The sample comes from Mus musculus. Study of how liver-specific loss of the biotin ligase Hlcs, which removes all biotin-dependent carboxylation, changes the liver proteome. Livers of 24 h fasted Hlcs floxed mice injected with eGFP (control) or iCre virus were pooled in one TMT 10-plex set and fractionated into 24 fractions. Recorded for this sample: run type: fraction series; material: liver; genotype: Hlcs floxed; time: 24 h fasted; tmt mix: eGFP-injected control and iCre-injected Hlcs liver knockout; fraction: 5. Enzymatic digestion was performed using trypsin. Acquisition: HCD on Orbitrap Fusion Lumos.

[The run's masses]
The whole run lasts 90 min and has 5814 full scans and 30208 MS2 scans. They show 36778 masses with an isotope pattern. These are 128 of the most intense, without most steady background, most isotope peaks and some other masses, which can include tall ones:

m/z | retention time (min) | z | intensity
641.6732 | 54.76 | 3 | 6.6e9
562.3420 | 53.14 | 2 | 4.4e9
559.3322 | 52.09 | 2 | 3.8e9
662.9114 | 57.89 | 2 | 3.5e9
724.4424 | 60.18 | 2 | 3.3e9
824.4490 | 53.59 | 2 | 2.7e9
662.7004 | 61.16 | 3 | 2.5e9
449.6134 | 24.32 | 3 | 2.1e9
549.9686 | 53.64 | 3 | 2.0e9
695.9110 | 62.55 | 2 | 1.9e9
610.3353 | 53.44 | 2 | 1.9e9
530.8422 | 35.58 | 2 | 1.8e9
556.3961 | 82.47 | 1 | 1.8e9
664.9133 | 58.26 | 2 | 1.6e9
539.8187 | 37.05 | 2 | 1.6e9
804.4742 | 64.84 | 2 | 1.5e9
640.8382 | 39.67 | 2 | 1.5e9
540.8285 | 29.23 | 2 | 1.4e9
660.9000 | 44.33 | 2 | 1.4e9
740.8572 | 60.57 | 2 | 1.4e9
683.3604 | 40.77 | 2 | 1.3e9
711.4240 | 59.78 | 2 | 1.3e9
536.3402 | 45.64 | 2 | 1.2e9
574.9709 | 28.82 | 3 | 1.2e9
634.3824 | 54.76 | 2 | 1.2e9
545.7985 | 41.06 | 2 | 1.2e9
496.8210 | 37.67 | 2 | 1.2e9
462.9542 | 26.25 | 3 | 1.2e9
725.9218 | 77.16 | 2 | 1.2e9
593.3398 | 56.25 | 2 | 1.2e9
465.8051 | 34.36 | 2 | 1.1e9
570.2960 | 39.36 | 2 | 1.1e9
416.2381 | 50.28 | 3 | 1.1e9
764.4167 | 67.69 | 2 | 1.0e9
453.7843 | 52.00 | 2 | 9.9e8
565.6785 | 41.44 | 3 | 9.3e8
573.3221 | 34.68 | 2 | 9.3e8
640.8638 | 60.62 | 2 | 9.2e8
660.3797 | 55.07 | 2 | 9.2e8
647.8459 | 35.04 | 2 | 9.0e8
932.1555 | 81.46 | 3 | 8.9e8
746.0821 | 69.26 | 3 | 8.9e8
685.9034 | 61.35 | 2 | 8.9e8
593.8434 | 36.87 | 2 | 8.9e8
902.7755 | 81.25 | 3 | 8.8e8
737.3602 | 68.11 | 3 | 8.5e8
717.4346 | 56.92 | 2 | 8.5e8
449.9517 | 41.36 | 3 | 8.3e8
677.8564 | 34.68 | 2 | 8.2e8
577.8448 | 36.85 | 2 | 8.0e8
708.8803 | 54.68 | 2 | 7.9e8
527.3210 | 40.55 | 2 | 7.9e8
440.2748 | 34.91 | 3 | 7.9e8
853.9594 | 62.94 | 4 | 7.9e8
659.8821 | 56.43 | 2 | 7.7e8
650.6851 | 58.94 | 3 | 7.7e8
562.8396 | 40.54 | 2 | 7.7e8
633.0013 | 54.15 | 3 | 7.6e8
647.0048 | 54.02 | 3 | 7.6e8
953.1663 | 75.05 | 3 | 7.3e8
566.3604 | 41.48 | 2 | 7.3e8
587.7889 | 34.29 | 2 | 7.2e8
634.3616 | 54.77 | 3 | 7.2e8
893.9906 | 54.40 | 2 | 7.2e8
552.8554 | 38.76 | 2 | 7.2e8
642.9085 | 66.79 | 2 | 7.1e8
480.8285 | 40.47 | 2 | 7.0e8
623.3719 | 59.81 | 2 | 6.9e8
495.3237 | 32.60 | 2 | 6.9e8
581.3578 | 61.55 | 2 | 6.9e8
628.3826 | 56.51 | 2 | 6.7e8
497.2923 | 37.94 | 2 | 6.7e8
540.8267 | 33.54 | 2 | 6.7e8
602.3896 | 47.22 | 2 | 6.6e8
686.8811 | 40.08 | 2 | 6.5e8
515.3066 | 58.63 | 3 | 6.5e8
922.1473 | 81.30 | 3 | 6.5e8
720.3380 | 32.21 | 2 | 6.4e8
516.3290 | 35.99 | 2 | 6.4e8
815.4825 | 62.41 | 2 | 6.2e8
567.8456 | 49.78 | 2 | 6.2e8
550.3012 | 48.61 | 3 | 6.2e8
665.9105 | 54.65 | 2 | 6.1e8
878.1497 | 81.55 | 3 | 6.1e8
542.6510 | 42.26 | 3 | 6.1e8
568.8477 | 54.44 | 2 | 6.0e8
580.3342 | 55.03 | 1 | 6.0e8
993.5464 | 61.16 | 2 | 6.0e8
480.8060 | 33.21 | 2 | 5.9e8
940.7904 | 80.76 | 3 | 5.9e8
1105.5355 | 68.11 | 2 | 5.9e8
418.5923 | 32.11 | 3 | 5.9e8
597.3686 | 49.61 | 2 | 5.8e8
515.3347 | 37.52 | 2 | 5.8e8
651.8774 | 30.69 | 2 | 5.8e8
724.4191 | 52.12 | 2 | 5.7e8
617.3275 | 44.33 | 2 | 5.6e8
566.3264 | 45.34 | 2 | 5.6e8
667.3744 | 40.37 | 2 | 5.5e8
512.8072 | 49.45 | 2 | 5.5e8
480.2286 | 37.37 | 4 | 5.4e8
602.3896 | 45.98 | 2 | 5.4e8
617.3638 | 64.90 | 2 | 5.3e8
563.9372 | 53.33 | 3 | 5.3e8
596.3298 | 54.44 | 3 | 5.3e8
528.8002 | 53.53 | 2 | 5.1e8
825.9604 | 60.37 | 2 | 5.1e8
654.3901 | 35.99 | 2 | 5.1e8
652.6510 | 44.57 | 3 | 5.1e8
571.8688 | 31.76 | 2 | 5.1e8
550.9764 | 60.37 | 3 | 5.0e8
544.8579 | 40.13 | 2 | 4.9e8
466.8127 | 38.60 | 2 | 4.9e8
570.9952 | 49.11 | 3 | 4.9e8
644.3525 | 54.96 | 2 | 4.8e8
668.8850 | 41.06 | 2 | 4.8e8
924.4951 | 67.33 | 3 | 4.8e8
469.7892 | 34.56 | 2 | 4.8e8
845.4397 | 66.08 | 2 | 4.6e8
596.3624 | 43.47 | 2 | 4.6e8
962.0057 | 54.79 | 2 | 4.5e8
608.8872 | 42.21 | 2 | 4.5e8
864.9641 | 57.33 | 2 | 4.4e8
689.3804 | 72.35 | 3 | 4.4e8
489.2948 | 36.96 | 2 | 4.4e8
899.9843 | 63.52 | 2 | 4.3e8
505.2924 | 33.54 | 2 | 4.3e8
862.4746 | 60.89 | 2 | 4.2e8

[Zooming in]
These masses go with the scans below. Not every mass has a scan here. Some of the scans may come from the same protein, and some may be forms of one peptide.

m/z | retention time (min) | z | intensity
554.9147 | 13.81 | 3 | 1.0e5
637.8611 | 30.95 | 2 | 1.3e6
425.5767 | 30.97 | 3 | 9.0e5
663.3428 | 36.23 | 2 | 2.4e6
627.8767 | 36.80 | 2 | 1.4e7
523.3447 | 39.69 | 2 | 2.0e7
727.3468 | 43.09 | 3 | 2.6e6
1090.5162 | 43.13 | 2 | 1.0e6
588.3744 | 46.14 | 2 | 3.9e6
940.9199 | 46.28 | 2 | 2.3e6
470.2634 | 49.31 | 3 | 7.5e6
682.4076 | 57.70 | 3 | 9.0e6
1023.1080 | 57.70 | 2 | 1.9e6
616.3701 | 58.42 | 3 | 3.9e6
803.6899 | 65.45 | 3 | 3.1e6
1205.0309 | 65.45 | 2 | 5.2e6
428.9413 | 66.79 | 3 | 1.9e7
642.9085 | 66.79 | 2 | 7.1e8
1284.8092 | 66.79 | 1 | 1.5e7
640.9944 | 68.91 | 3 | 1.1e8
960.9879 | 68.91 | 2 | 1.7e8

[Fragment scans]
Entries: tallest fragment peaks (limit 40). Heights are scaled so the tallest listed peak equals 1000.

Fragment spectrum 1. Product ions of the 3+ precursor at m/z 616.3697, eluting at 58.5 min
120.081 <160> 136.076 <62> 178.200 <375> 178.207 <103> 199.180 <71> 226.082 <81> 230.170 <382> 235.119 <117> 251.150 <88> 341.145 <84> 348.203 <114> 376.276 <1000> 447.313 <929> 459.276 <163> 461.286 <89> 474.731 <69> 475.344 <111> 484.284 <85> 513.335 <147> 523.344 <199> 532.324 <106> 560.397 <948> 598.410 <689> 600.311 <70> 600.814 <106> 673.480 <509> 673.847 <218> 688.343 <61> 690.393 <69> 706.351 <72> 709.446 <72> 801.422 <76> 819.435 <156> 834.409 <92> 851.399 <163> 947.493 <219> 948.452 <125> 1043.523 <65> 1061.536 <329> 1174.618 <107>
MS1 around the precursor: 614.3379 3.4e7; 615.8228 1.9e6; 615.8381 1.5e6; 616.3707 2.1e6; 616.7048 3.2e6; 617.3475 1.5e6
First choice: LPHLAGTEQNLLLAK[+229.1629]
Probability: 0.99
Labelled peaks: {"230.170": "tag ion", "235.119": "int. PH", "251.150": "int. HL", "348.203": "b3", "376.276": "y1", "447.313": "y2", "461.286": "b4", "532.324": "b5", "560.397": "y3", "673.480": "y4", "690.393": "b7", "801.422": "b8-H2O", "819.435": "b8", "947.493": "b9", "1043.523": "b10-H2O", "1061.536": "b10", "1174.618": "b11"}

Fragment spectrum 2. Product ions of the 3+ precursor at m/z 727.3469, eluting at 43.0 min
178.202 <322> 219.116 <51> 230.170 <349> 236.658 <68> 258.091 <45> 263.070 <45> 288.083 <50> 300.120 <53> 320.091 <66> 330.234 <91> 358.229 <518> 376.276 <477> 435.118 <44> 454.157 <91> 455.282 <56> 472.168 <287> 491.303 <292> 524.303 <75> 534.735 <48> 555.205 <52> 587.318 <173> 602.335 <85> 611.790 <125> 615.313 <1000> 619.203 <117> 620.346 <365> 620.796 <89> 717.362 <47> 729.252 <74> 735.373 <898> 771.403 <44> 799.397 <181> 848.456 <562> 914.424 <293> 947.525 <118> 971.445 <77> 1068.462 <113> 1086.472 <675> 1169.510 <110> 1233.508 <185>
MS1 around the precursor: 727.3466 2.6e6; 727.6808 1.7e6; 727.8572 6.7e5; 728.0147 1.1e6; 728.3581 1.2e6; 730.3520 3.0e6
First choice: [+229.1629]-QPC[+57.0215]PSDGDM[+15.9949]VIDEDK[+229.1629]
Probability: 0.99
Labelled peaks: {"230.170": "tag ion", "258.091": "int. PC[+57.0215]", "263.070": "int. DM[+15.9949]", "288.083": "int. DGD", "300.120": "int. PSD", "320.091": "int. GDM[+15.9949]", "330.234": "a1", "358.229": "b1", "376.276": "y1", "435.118": "int. DGDM[+15.9949]", "455.282": "b2", "472.168": "int. PSDGD", "491.303": "y2", "587.318": "a3", "602.335": "y3-H2O", "615.313": "b3", "619.203": "int. PSDGDM[+15.9949]", "620.346": "y3", "717.362": "y4-H2O", "735.373": "y4", "771.403": "a5", "799.397": "b5", "848.456": "y5", "914.424": "b6", "947.525": "y6", "971.445": "b7", "1068.462": "b8-H2O", "1086.472": "b8", "1169.510": "b9-CH4SO", "1233.508": "b9"}

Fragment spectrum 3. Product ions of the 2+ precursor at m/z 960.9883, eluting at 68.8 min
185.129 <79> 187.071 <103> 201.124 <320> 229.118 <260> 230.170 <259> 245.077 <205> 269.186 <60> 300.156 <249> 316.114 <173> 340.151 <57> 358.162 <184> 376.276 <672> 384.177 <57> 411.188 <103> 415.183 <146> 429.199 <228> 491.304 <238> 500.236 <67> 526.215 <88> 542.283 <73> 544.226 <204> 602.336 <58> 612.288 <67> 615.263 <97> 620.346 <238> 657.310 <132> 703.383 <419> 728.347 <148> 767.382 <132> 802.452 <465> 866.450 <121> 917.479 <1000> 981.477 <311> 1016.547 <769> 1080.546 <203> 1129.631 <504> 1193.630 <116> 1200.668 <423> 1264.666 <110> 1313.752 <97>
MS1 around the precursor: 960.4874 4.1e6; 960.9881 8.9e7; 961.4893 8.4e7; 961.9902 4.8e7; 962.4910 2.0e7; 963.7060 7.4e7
First choice: DLADELALVDVM[+15.9949]EDK[+229.1629]
Probability: 0.99
Labelled peaks: {"185.129": "int. LA", "187.071": "int. AD", "201.124": "a2", "229.118": "b2", "230.170": "tag ion", "245.077": "int. DE", "300.156": "b3", "316.114": "int. ADE", "340.151": "int. DEL-H2O", "358.162": "int. DEL", "376.276": "y1", "415.183": "b4", "429.199": "int. LADE", "491.304": "y2", "526.215": "b5-H2O", "544.226": "b5", "602.336": "y3-H2O", "620.346": "y3", "657.310": "b6", "703.383": "y4-CH4SO", "728.347": "b7", "767.382": "y4", "802.452": "y5-CH4SO", "866.450": "y5", "917.479": "y6-CH4SO", "981.477": "y6", "1016.547": "y7-CH4SO", "1080.546": "y7", "1129.631": "y8-CH4SO", "1193.630": "y8", "1200.668": "y9-CH4SO", "1264.666": "y9", "1313.752": "y10-CH4SO"}

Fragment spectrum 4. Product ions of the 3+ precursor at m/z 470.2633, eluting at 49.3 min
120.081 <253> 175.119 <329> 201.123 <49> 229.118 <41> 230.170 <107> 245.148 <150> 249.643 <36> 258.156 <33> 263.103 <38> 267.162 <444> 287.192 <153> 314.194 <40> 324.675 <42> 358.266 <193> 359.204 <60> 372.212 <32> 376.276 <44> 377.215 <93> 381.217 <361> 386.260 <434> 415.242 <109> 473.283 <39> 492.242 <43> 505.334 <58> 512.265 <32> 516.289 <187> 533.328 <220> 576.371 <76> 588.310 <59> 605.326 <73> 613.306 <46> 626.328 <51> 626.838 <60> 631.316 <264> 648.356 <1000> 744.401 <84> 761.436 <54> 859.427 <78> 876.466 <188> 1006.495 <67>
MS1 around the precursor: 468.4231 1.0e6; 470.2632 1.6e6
First choice: [+229.1629]-GVFDLDTTRR
Probability: 0.99
Labelled peaks: {"120.081": "immonium F", "175.119": "y1", "201.123": "int. DL-CO", "229.118": "int. DL", "230.170": "tag ion", "258.156": "y4-H2O 2+", "263.103": "int. FD", "267.162": "y4 2+", "287.192": "b1", "314.194": "y2-NH3", "324.675": "y5 2+", "358.266": "a2", "359.204": "int. TTR", "372.212": "y6-H2O 2+", "381.217": "y6 2+", "386.260": "b2", "415.242": "y3-NH3", "505.334": "a3", "512.265": "y8 2+", "516.289": "y4-NH3", "533.328": "b3", "631.316": "y5-NH3", "648.356": "b4", "744.401": "y6-NH3", "761.436": "b5", "859.427": "y7-NH3", "876.466": "b6", "1006.495": "y8-NH3"}

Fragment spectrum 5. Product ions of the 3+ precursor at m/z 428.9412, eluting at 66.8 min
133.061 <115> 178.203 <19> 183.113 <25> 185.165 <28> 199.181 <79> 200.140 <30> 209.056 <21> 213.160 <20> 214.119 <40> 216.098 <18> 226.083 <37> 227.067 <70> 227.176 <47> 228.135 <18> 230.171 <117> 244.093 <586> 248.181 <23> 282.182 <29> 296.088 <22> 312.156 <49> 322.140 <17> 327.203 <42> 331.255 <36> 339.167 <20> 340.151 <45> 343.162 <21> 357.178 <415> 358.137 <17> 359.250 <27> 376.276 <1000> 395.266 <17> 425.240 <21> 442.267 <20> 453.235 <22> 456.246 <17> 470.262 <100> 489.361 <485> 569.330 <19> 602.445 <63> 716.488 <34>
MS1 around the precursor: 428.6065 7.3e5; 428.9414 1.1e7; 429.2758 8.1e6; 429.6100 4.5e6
First choice: DQLIVNLLK[+229.1629]
Probability: 0.99
Labelled peaks: {"185.165": "int. IV-CO", "199.181": "int. LI-CO", "200.140": "int. NL-CO", "213.160": "int. IV", "214.119": "int. VN", "216.098": "a2", "226.083": "b2-H2O", "227.067": "b2-NH3", "227.176": "int. LI", "228.135": "int. NL", "230.171": "tag ion", "244.093": "b2", "327.203": "int. IVN", "339.167": "b3-H2O", "340.151": "b3-NH3", "357.178": "b3", "359.250": "y1-NH3", "376.276": "y1", "442.267": "a4", "453.235": "b4-NH3", "470.262": "b4", "489.361": "y2", "569.330": "b5", "602.445": "y3", "716.488": "y4"}

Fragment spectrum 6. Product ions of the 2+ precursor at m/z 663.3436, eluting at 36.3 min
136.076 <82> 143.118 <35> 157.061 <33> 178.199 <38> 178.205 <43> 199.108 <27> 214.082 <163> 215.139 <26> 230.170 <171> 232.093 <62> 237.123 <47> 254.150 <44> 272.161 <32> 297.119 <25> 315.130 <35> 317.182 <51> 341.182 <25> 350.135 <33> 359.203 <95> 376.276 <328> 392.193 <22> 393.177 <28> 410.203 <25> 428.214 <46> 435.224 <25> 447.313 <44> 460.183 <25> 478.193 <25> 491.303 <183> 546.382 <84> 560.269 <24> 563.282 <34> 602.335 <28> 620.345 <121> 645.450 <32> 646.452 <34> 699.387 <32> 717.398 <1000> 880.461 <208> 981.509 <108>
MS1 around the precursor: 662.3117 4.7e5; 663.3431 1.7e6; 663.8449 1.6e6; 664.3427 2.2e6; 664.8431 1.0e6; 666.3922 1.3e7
First choice: SSGLTYPEDK[+229.1629]
Probability: 0.99
Labelled peaks: {"136.076": "immonium Y", "157.061": "b2-H2O", "214.082": "b3-H2O", "215.139": "int. LT", "230.170": "tag ion", "232.093": "b3", "254.150": "int. GLT-H2O", "272.161": "int. GLT", "376.276": "y1", "428.214": "b5-H2O", "435.224": "int. GLTY", "491.303": "y2", "602.335": "y3-H2O", "620.345": "y3", "699.387": "y4-H2O", "717.398": "y4", "880.461": "y5", "981.509": "y6"}

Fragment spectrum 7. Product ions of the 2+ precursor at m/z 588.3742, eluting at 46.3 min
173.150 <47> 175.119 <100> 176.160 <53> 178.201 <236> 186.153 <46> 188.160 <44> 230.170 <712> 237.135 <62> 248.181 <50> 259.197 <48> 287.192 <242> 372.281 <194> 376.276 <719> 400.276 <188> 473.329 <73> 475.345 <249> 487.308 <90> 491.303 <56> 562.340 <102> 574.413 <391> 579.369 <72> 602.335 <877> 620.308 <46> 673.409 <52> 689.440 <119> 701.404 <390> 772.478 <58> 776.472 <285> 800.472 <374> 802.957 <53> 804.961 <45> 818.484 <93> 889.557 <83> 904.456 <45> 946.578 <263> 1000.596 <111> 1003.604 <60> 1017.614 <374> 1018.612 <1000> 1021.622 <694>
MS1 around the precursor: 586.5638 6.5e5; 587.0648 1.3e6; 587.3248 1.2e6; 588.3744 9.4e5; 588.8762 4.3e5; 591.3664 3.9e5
First choice: [+229.1629]-GISDVVK[+229.1629]
Probability: 0.99
Labelled peaks: {"230.170": "tag ion", "259.197": "a1", "287.192": "b1", "372.281": "a2", "376.276": "y1", "400.276": "b2", "475.345": "y2", "487.308": "b3", "574.413": "y3", "579.369": "parent-H2O 2+", "602.335": "b4", "673.409": "a5", "689.440": "y4", "701.404": "b5", "772.478": "a6", "776.472": "y5", "800.472": "b6", "889.557": "y6"}

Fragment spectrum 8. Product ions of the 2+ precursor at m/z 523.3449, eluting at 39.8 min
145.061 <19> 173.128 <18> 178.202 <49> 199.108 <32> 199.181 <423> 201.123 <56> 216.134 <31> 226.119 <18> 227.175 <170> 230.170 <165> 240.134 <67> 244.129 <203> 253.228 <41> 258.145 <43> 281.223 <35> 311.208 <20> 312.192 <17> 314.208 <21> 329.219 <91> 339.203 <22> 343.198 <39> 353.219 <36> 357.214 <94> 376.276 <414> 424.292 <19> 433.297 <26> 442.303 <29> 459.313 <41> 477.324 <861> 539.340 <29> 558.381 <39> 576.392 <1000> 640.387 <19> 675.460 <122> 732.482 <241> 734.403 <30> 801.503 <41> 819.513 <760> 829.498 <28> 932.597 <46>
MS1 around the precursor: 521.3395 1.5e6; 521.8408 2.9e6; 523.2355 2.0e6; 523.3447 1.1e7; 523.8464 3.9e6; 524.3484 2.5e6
First choice: ILSGVVTK[+229.1629]
Probability: 0.99
Labelled peaks: {"145.061": "int. SG", "173.128": "int. LS-CO", "199.181": "a2", "201.123": "int. LS", "226.119": "int. SGV-H2O", "227.175": "b2", "230.170": "tag ion", "240.134": "int. LSG-H2O", "244.129": "int. SGV", "258.145": "int. LSG", "314.208": "b3", "343.198": "int. SGVV", "353.219": "b4-H2O", "357.214": "int. LSGV", "376.276": "y1", "459.313": "y2-H2O", "477.324": "y2", "558.381": "y3-H2O", "576.392": "y3", "675.460": "y4", "732.482": "y5", "801.503": "y6-H2O", "819.513": "y6", "932.597": "y7"}

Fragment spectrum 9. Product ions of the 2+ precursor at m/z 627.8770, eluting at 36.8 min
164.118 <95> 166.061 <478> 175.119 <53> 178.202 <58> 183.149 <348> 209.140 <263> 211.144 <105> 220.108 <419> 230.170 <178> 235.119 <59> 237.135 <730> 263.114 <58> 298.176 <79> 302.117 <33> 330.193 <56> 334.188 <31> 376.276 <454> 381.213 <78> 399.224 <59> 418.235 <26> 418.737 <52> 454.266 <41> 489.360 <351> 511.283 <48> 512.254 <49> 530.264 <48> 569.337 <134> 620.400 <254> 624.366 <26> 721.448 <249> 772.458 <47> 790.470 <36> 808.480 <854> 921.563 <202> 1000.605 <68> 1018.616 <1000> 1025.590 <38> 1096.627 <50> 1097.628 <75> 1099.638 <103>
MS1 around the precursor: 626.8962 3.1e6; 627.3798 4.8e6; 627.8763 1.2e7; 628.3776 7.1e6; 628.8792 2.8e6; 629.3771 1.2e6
First choice: VHPISTMIK[+229.1629]
Probability: 0.99
Labelled peaks: {"183.149": "int. PI-CO", "209.140": "a2", "211.144": "int. PI", "230.170": "tag ion", "235.119": "int. HP", "237.135": "b2", "298.176": "int. PIS", "334.188": "b3", "376.276": "y1", "399.224": "int. PIST", "489.360": "y2", "530.264": "int. PISTM", "569.337": "y8-H2O 2+", "620.400": "y3", "721.448": "y4", "790.470": "y5-H2O", "808.480": "y5", "921.563": "y6", "1000.605": "y7-H2O", "1018.616": "y7"}

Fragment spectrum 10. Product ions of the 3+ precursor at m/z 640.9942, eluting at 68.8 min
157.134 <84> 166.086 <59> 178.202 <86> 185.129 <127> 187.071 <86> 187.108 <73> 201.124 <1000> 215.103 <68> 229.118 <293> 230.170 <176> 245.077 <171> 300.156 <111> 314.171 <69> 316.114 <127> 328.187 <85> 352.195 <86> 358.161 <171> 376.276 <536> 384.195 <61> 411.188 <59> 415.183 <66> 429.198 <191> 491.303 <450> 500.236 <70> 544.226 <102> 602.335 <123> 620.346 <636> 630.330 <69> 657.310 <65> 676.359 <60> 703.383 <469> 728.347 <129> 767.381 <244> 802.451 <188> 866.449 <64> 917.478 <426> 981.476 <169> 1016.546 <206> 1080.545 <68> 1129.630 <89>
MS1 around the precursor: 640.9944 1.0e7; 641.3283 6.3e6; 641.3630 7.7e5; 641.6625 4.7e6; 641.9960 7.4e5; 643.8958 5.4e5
Same neutral mass as scan 3, at another charge and at about the same time. The peaks in common include that scan's b7, y1, y2, y3, y4, y5, y6 and y7.
First choice: DLADELALVDVM[+15.9949]EDK[+229.1629]
Probability: 0.99
Labelled peaks: {"157.134": "int. LA-CO", "185.129": "int. LA", "187.071": "int. AD", "187.108": "int. VD-CO", "201.124": "a2", "215.103": "int. VD", "229.118": "b2", "230.170": "tag ion", "245.077": "int. DE", "300.156": "b3", "314.171": "int. ELA", "316.114": "int. ADE", "328.187": "int. LVD", "352.195": "y4-CH4SO 2+", "358.161": "int. DEL", "376.276": "y1", "384.195": "y4 2+", "415.183": "b4", "429.198": "int. LADE", "491.303": "y2", "544.226": "b5", "602.335": "y3-H2O", "620.346": "y3", "657.310": "b6", "703.383": "y4-CH4SO", "728.347": "b7", "767.381": "y4", "802.451": "y5-CH4SO", "866.449": "y5", "917.478": "y6-CH4SO", "981.476": "y6", "1016.546": "y7-CH4SO", "1080.545": "y7", "1129.630": "y8-CH4SO"}

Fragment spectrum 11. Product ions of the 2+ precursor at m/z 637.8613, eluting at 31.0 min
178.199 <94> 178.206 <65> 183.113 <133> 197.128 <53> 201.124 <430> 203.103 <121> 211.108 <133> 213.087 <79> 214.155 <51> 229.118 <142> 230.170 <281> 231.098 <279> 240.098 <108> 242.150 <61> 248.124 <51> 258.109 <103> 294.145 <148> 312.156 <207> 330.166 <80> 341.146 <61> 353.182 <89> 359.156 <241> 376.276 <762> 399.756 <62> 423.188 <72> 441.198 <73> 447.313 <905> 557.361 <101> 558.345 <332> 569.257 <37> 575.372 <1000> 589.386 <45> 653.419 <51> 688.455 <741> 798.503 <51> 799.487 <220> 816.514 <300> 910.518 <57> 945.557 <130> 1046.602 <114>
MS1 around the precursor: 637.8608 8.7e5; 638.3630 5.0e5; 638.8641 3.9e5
First choice: EVTEQLQAK[+229.1629]
Probability: 0.99
Labelled peaks: {"201.124": "a2", "203.103": "int. TE-CO", "211.108": "b2-H2O", "213.087": "int. TE-H2O", "214.155": "int. QL-CO", "229.118": "b2", "230.170": "tag ion", "231.098": "int. TE", "240.098": "int. EQ-H2O", "242.150": "int. QL", "258.109": "int. EQ", "312.156": "b3-H2O", "330.166": "b3", "341.146": "int. TEQ-H2O", "359.156": "int. TEQ", "376.276": "y1", "441.198": "b4-H2O", "447.313": "y2", "557.361": "y3-H2O", "558.345": "y3-NH3", "569.257": "b5-H2O", "575.372": "y3", "688.455": "y4", "799.487": "y5-NH3", "816.514": "y5", "945.557": "y6", "1046.602": "y7"}

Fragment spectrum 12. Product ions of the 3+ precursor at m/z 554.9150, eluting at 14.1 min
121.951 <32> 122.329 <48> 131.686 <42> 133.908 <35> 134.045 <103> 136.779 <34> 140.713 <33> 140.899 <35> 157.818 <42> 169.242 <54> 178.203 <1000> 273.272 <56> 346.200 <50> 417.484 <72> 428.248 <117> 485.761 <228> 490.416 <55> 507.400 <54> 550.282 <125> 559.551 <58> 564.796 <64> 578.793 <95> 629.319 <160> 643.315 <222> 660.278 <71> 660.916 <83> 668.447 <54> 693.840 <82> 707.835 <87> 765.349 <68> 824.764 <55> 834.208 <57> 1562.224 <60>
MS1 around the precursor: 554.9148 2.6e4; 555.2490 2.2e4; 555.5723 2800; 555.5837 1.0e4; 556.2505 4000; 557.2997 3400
First choice: [+229.1629]-KREPDDEGEEDD
Probability: 0.80
Competing matches: K[+229.1629]REPDDEGEEDD (confidence 0.20)
The doubt is over which residue is modified.
Labelled peaks (top candidate): {"134.045": "y1", "428.248": "b5 2+", "485.761": "b6 2+", "550.282": "b7 2+", "578.793": "b8 2+", "643.315": "b9 2+", "707.835": "b10 2+", "765.349": "b11 2+"}

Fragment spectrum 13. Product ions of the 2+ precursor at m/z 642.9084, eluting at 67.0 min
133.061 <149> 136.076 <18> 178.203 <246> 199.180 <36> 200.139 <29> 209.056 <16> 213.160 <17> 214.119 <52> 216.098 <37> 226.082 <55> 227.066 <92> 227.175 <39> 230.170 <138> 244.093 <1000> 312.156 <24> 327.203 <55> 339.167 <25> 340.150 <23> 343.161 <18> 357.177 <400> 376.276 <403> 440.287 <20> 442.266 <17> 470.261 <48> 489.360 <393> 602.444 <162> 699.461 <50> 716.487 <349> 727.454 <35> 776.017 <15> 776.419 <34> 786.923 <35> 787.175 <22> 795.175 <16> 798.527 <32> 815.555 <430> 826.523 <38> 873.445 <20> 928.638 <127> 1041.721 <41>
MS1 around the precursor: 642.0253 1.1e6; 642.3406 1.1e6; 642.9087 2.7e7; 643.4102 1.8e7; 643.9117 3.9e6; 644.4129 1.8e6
The same neutral mass as scan 5, at another charge and at about the same time. Shared peaks include scan 5's b2, b3, b4, y1, y2, y3 and y4.
First choice: DQLIVNLLK[+229.1629]
Probability: 0.99
Labelled peaks: {"199.180": "int. LI-CO", "213.160": "int. IV", "214.119": "int. VN", "216.098": "a2", "226.082": "b2-H2O", "227.066": "b2-NH3", "227.175": "int. LI", "230.170": "tag ion", "244.093": "b2", "327.203": "int. IVN", "339.167": "b3-H2O", "340.150": "b3-NH3", "357.177": "b3", "376.276": "y1", "440.287": "int. LIVN", "442.266": "a4", "470.261": "b4", "489.360": "y2", "602.444": "y3", "699.461": "y4-NH3", "716.487": "y4", "798.527": "y5-NH3", "815.555": "y5", "928.638": "y6", "1041.721": "y7"}

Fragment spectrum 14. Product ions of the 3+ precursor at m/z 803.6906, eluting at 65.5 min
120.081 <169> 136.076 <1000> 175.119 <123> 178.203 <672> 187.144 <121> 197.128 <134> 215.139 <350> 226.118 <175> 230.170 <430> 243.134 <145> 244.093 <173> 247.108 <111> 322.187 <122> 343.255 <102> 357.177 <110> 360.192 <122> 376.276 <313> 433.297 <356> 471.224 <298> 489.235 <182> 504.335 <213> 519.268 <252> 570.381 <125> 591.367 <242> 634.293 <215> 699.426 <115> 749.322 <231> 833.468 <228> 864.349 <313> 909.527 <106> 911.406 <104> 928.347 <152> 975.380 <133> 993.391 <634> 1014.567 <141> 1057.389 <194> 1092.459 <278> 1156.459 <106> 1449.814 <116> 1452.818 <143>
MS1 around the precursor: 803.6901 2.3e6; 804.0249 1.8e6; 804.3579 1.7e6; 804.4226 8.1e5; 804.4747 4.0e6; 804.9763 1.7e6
First choice: ELYTLLNENYVEDDDNM[+15.9949]FR
Probability: 0.90
Labelled peaks: {"120.081": "immonium F", "136.076": "immonium Y", "175.119": "y1", "215.139": "a2", "243.134": "b2", "322.187": "y2", "357.177": "int. LNE", "471.224": "int. LNEN", "489.235": "b4-H2O", "519.268": "y4-CH4SO", "634.293": "y5-CH4SO", "749.322": "y6-CH4SO", "864.349": "y7-CH4SO", "928.347": "y7", "993.391": "y8-CH4SO", "1057.389": "y8", "1092.459": "y9-CH4SO", "1156.459": "y9"}

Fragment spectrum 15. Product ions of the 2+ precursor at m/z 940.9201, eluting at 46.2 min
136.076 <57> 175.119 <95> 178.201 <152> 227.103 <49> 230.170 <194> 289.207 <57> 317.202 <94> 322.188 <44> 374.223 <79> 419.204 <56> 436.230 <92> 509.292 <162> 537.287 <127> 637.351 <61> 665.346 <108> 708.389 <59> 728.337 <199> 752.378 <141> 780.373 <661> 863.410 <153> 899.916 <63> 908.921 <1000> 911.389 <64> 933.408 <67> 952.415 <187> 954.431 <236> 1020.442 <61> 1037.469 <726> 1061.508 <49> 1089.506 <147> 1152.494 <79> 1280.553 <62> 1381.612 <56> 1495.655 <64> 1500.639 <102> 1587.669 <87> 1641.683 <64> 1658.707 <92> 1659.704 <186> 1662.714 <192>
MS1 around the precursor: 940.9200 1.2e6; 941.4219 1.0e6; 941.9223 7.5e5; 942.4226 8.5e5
First choice: [+229.1629]-SGYQDM[+15.9949]PEYENFR
Probability: 0.99
Labelled peaks: {"136.076": "immonium Y", "175.119": "y1", "230.170": "tag ion", "289.207": "a1", "317.202": "b1", "322.188": "y2", "374.223": "b2", "419.204": "y3-NH3", "436.230": "y3", "509.292": "a3", "537.287": "b3", "637.351": "a4", "665.346": "b4", "728.337": "y5", "752.378": "a5", "780.373": "b5", "863.410": "b6-CH4SO", "908.921": "parent-CH4SO 2+", "954.431": "y7", "1037.469": "y8-CH4SO", "1089.506": "b8-CH4SO", "1152.494": "y9-CH4SO", "1280.553": "y10-CH4SO", "1381.612": "b10-CH4SO", "1495.655": "b11-CH4SO", "1500.639": "y12-CH4SO"}

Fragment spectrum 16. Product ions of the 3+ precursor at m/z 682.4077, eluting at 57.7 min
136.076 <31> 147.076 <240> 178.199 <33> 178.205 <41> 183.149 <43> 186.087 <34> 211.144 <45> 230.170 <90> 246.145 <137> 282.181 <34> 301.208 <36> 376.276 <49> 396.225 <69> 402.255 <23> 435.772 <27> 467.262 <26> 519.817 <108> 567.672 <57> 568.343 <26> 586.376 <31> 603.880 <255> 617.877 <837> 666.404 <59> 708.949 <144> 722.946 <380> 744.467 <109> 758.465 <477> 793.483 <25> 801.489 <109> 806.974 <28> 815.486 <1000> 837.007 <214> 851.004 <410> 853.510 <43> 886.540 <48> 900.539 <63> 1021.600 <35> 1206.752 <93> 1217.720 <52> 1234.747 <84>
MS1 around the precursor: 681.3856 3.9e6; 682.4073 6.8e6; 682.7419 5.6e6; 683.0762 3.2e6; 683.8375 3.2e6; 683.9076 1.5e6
First choice: [+229.1629]-ATLAQRPAPVPLANAVVQ
Probability: 0.98
Labelled peaks: {"147.076": "y1", "183.149": "int. PL-CO", "186.087": "int. AN", "211.144": "int. PL", "230.170": "tag ion", "246.145": "y2", "282.181": "int. PLA", "301.208": "b1", "396.225": "int. PLAN", "402.255": "b2", "435.772": "b6 2+", "467.262": "int. PLANA", "519.817": "b8 2+", "568.343": "b9 2+", "586.376": "b4", "617.877": "b10 2+", "666.404": "b11 2+", "722.946": "b12 2+", "758.465": "b13 2+", "806.974": "b14-NH3 2+", "815.486": "b14 2+", "851.004": "b15 2+", "853.510": "b6-NH3", "900.539": "b16 2+", "1021.600": "b8-NH3", "1206.752": "a10", "1217.720": "b10-NH3", "1234.747": "b10"}

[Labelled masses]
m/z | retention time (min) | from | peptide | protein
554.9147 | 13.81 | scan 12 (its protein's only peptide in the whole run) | [+229.1629]-KREPDDEGEEDD (site uncertain) | Anp32a (rests on one peptide)
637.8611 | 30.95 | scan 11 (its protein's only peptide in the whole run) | EVTEQLQAK[+229.1629] | Fam76a (rests on one peptide)
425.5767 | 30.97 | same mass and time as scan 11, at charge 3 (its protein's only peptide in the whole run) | EVTEQLQAK[+229.1629] | Fam76a (rests on one peptide)
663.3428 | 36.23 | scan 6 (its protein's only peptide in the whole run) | SSGLTYPEDK[+229.1629] | Ubr3 (rests on one peptide)
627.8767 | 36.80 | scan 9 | VHPISTMIK[+229.1629] | Ldha
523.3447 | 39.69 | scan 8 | ILSGVVTK[+229.1629] | Rps11
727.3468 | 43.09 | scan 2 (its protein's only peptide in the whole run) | [+229.1629]-QPC[+57.0215]PSDGDM[+15.9949]VIDEDK[+229.1629] | Psip1 (rests on one peptide)
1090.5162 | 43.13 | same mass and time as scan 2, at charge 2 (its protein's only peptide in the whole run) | [+229.1629]-QPC[+57.0215]PSDGDM[+15.9949]VIDEDK[+229.1629] | Psip1 (rests on one peptide)
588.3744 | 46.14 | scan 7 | [+229.1629]-GISDVVK[+229.1629] | Ldha
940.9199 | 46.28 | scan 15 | [+229.1629]-SGYQDM[+15.9949]PEYENFR | Sec23a
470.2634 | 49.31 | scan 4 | [+229.1629]-GVFDLDTTRR | Amdhd1
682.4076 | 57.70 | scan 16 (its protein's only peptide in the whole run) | [+229.1629]-ATLAQRPAPVPLANAVVQ | Myg1 (rests on one peptide)
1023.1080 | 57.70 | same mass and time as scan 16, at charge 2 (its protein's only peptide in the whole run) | [+229.1629]-ATLAQRPAPVPLANAVVQ | Myg1 (rests on one peptide)
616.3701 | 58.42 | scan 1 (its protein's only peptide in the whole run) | LPHLAGTEQNLLLAK[+229.1629] | Naalad2 (rests on one peptide)
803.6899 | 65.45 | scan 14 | ELYTLLNENYVEDDDNM[+15.9949]FR | Nmt1 (or a close relative)
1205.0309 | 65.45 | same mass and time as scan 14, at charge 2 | ELYTLLNENYVEDDDNM[+15.9949]FR | Nmt1 (or a close relative)
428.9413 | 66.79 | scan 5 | DQLIVNLLK[+229.1629] | Ldha
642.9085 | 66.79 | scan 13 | DQLIVNLLK[+229.1629] | Ldha
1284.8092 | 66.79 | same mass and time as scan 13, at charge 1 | DQLIVNLLK[+229.1629] | Ldha
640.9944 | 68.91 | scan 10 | DLADELALVDVM[+15.9949]EDK[+229.1629] | Ldha
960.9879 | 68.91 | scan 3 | DLADELALVDVM[+15.9949]EDK[+229.1629] | Ldha

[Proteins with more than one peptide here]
- Scans 3, 5, 7, 9, 10 and 13: 4 peptides of L-lactate dehydrogenase A chain (Ldha, P06151). These scans cover residues 6-14, 43-57, 270-278 and 299-305 of its 332 residues.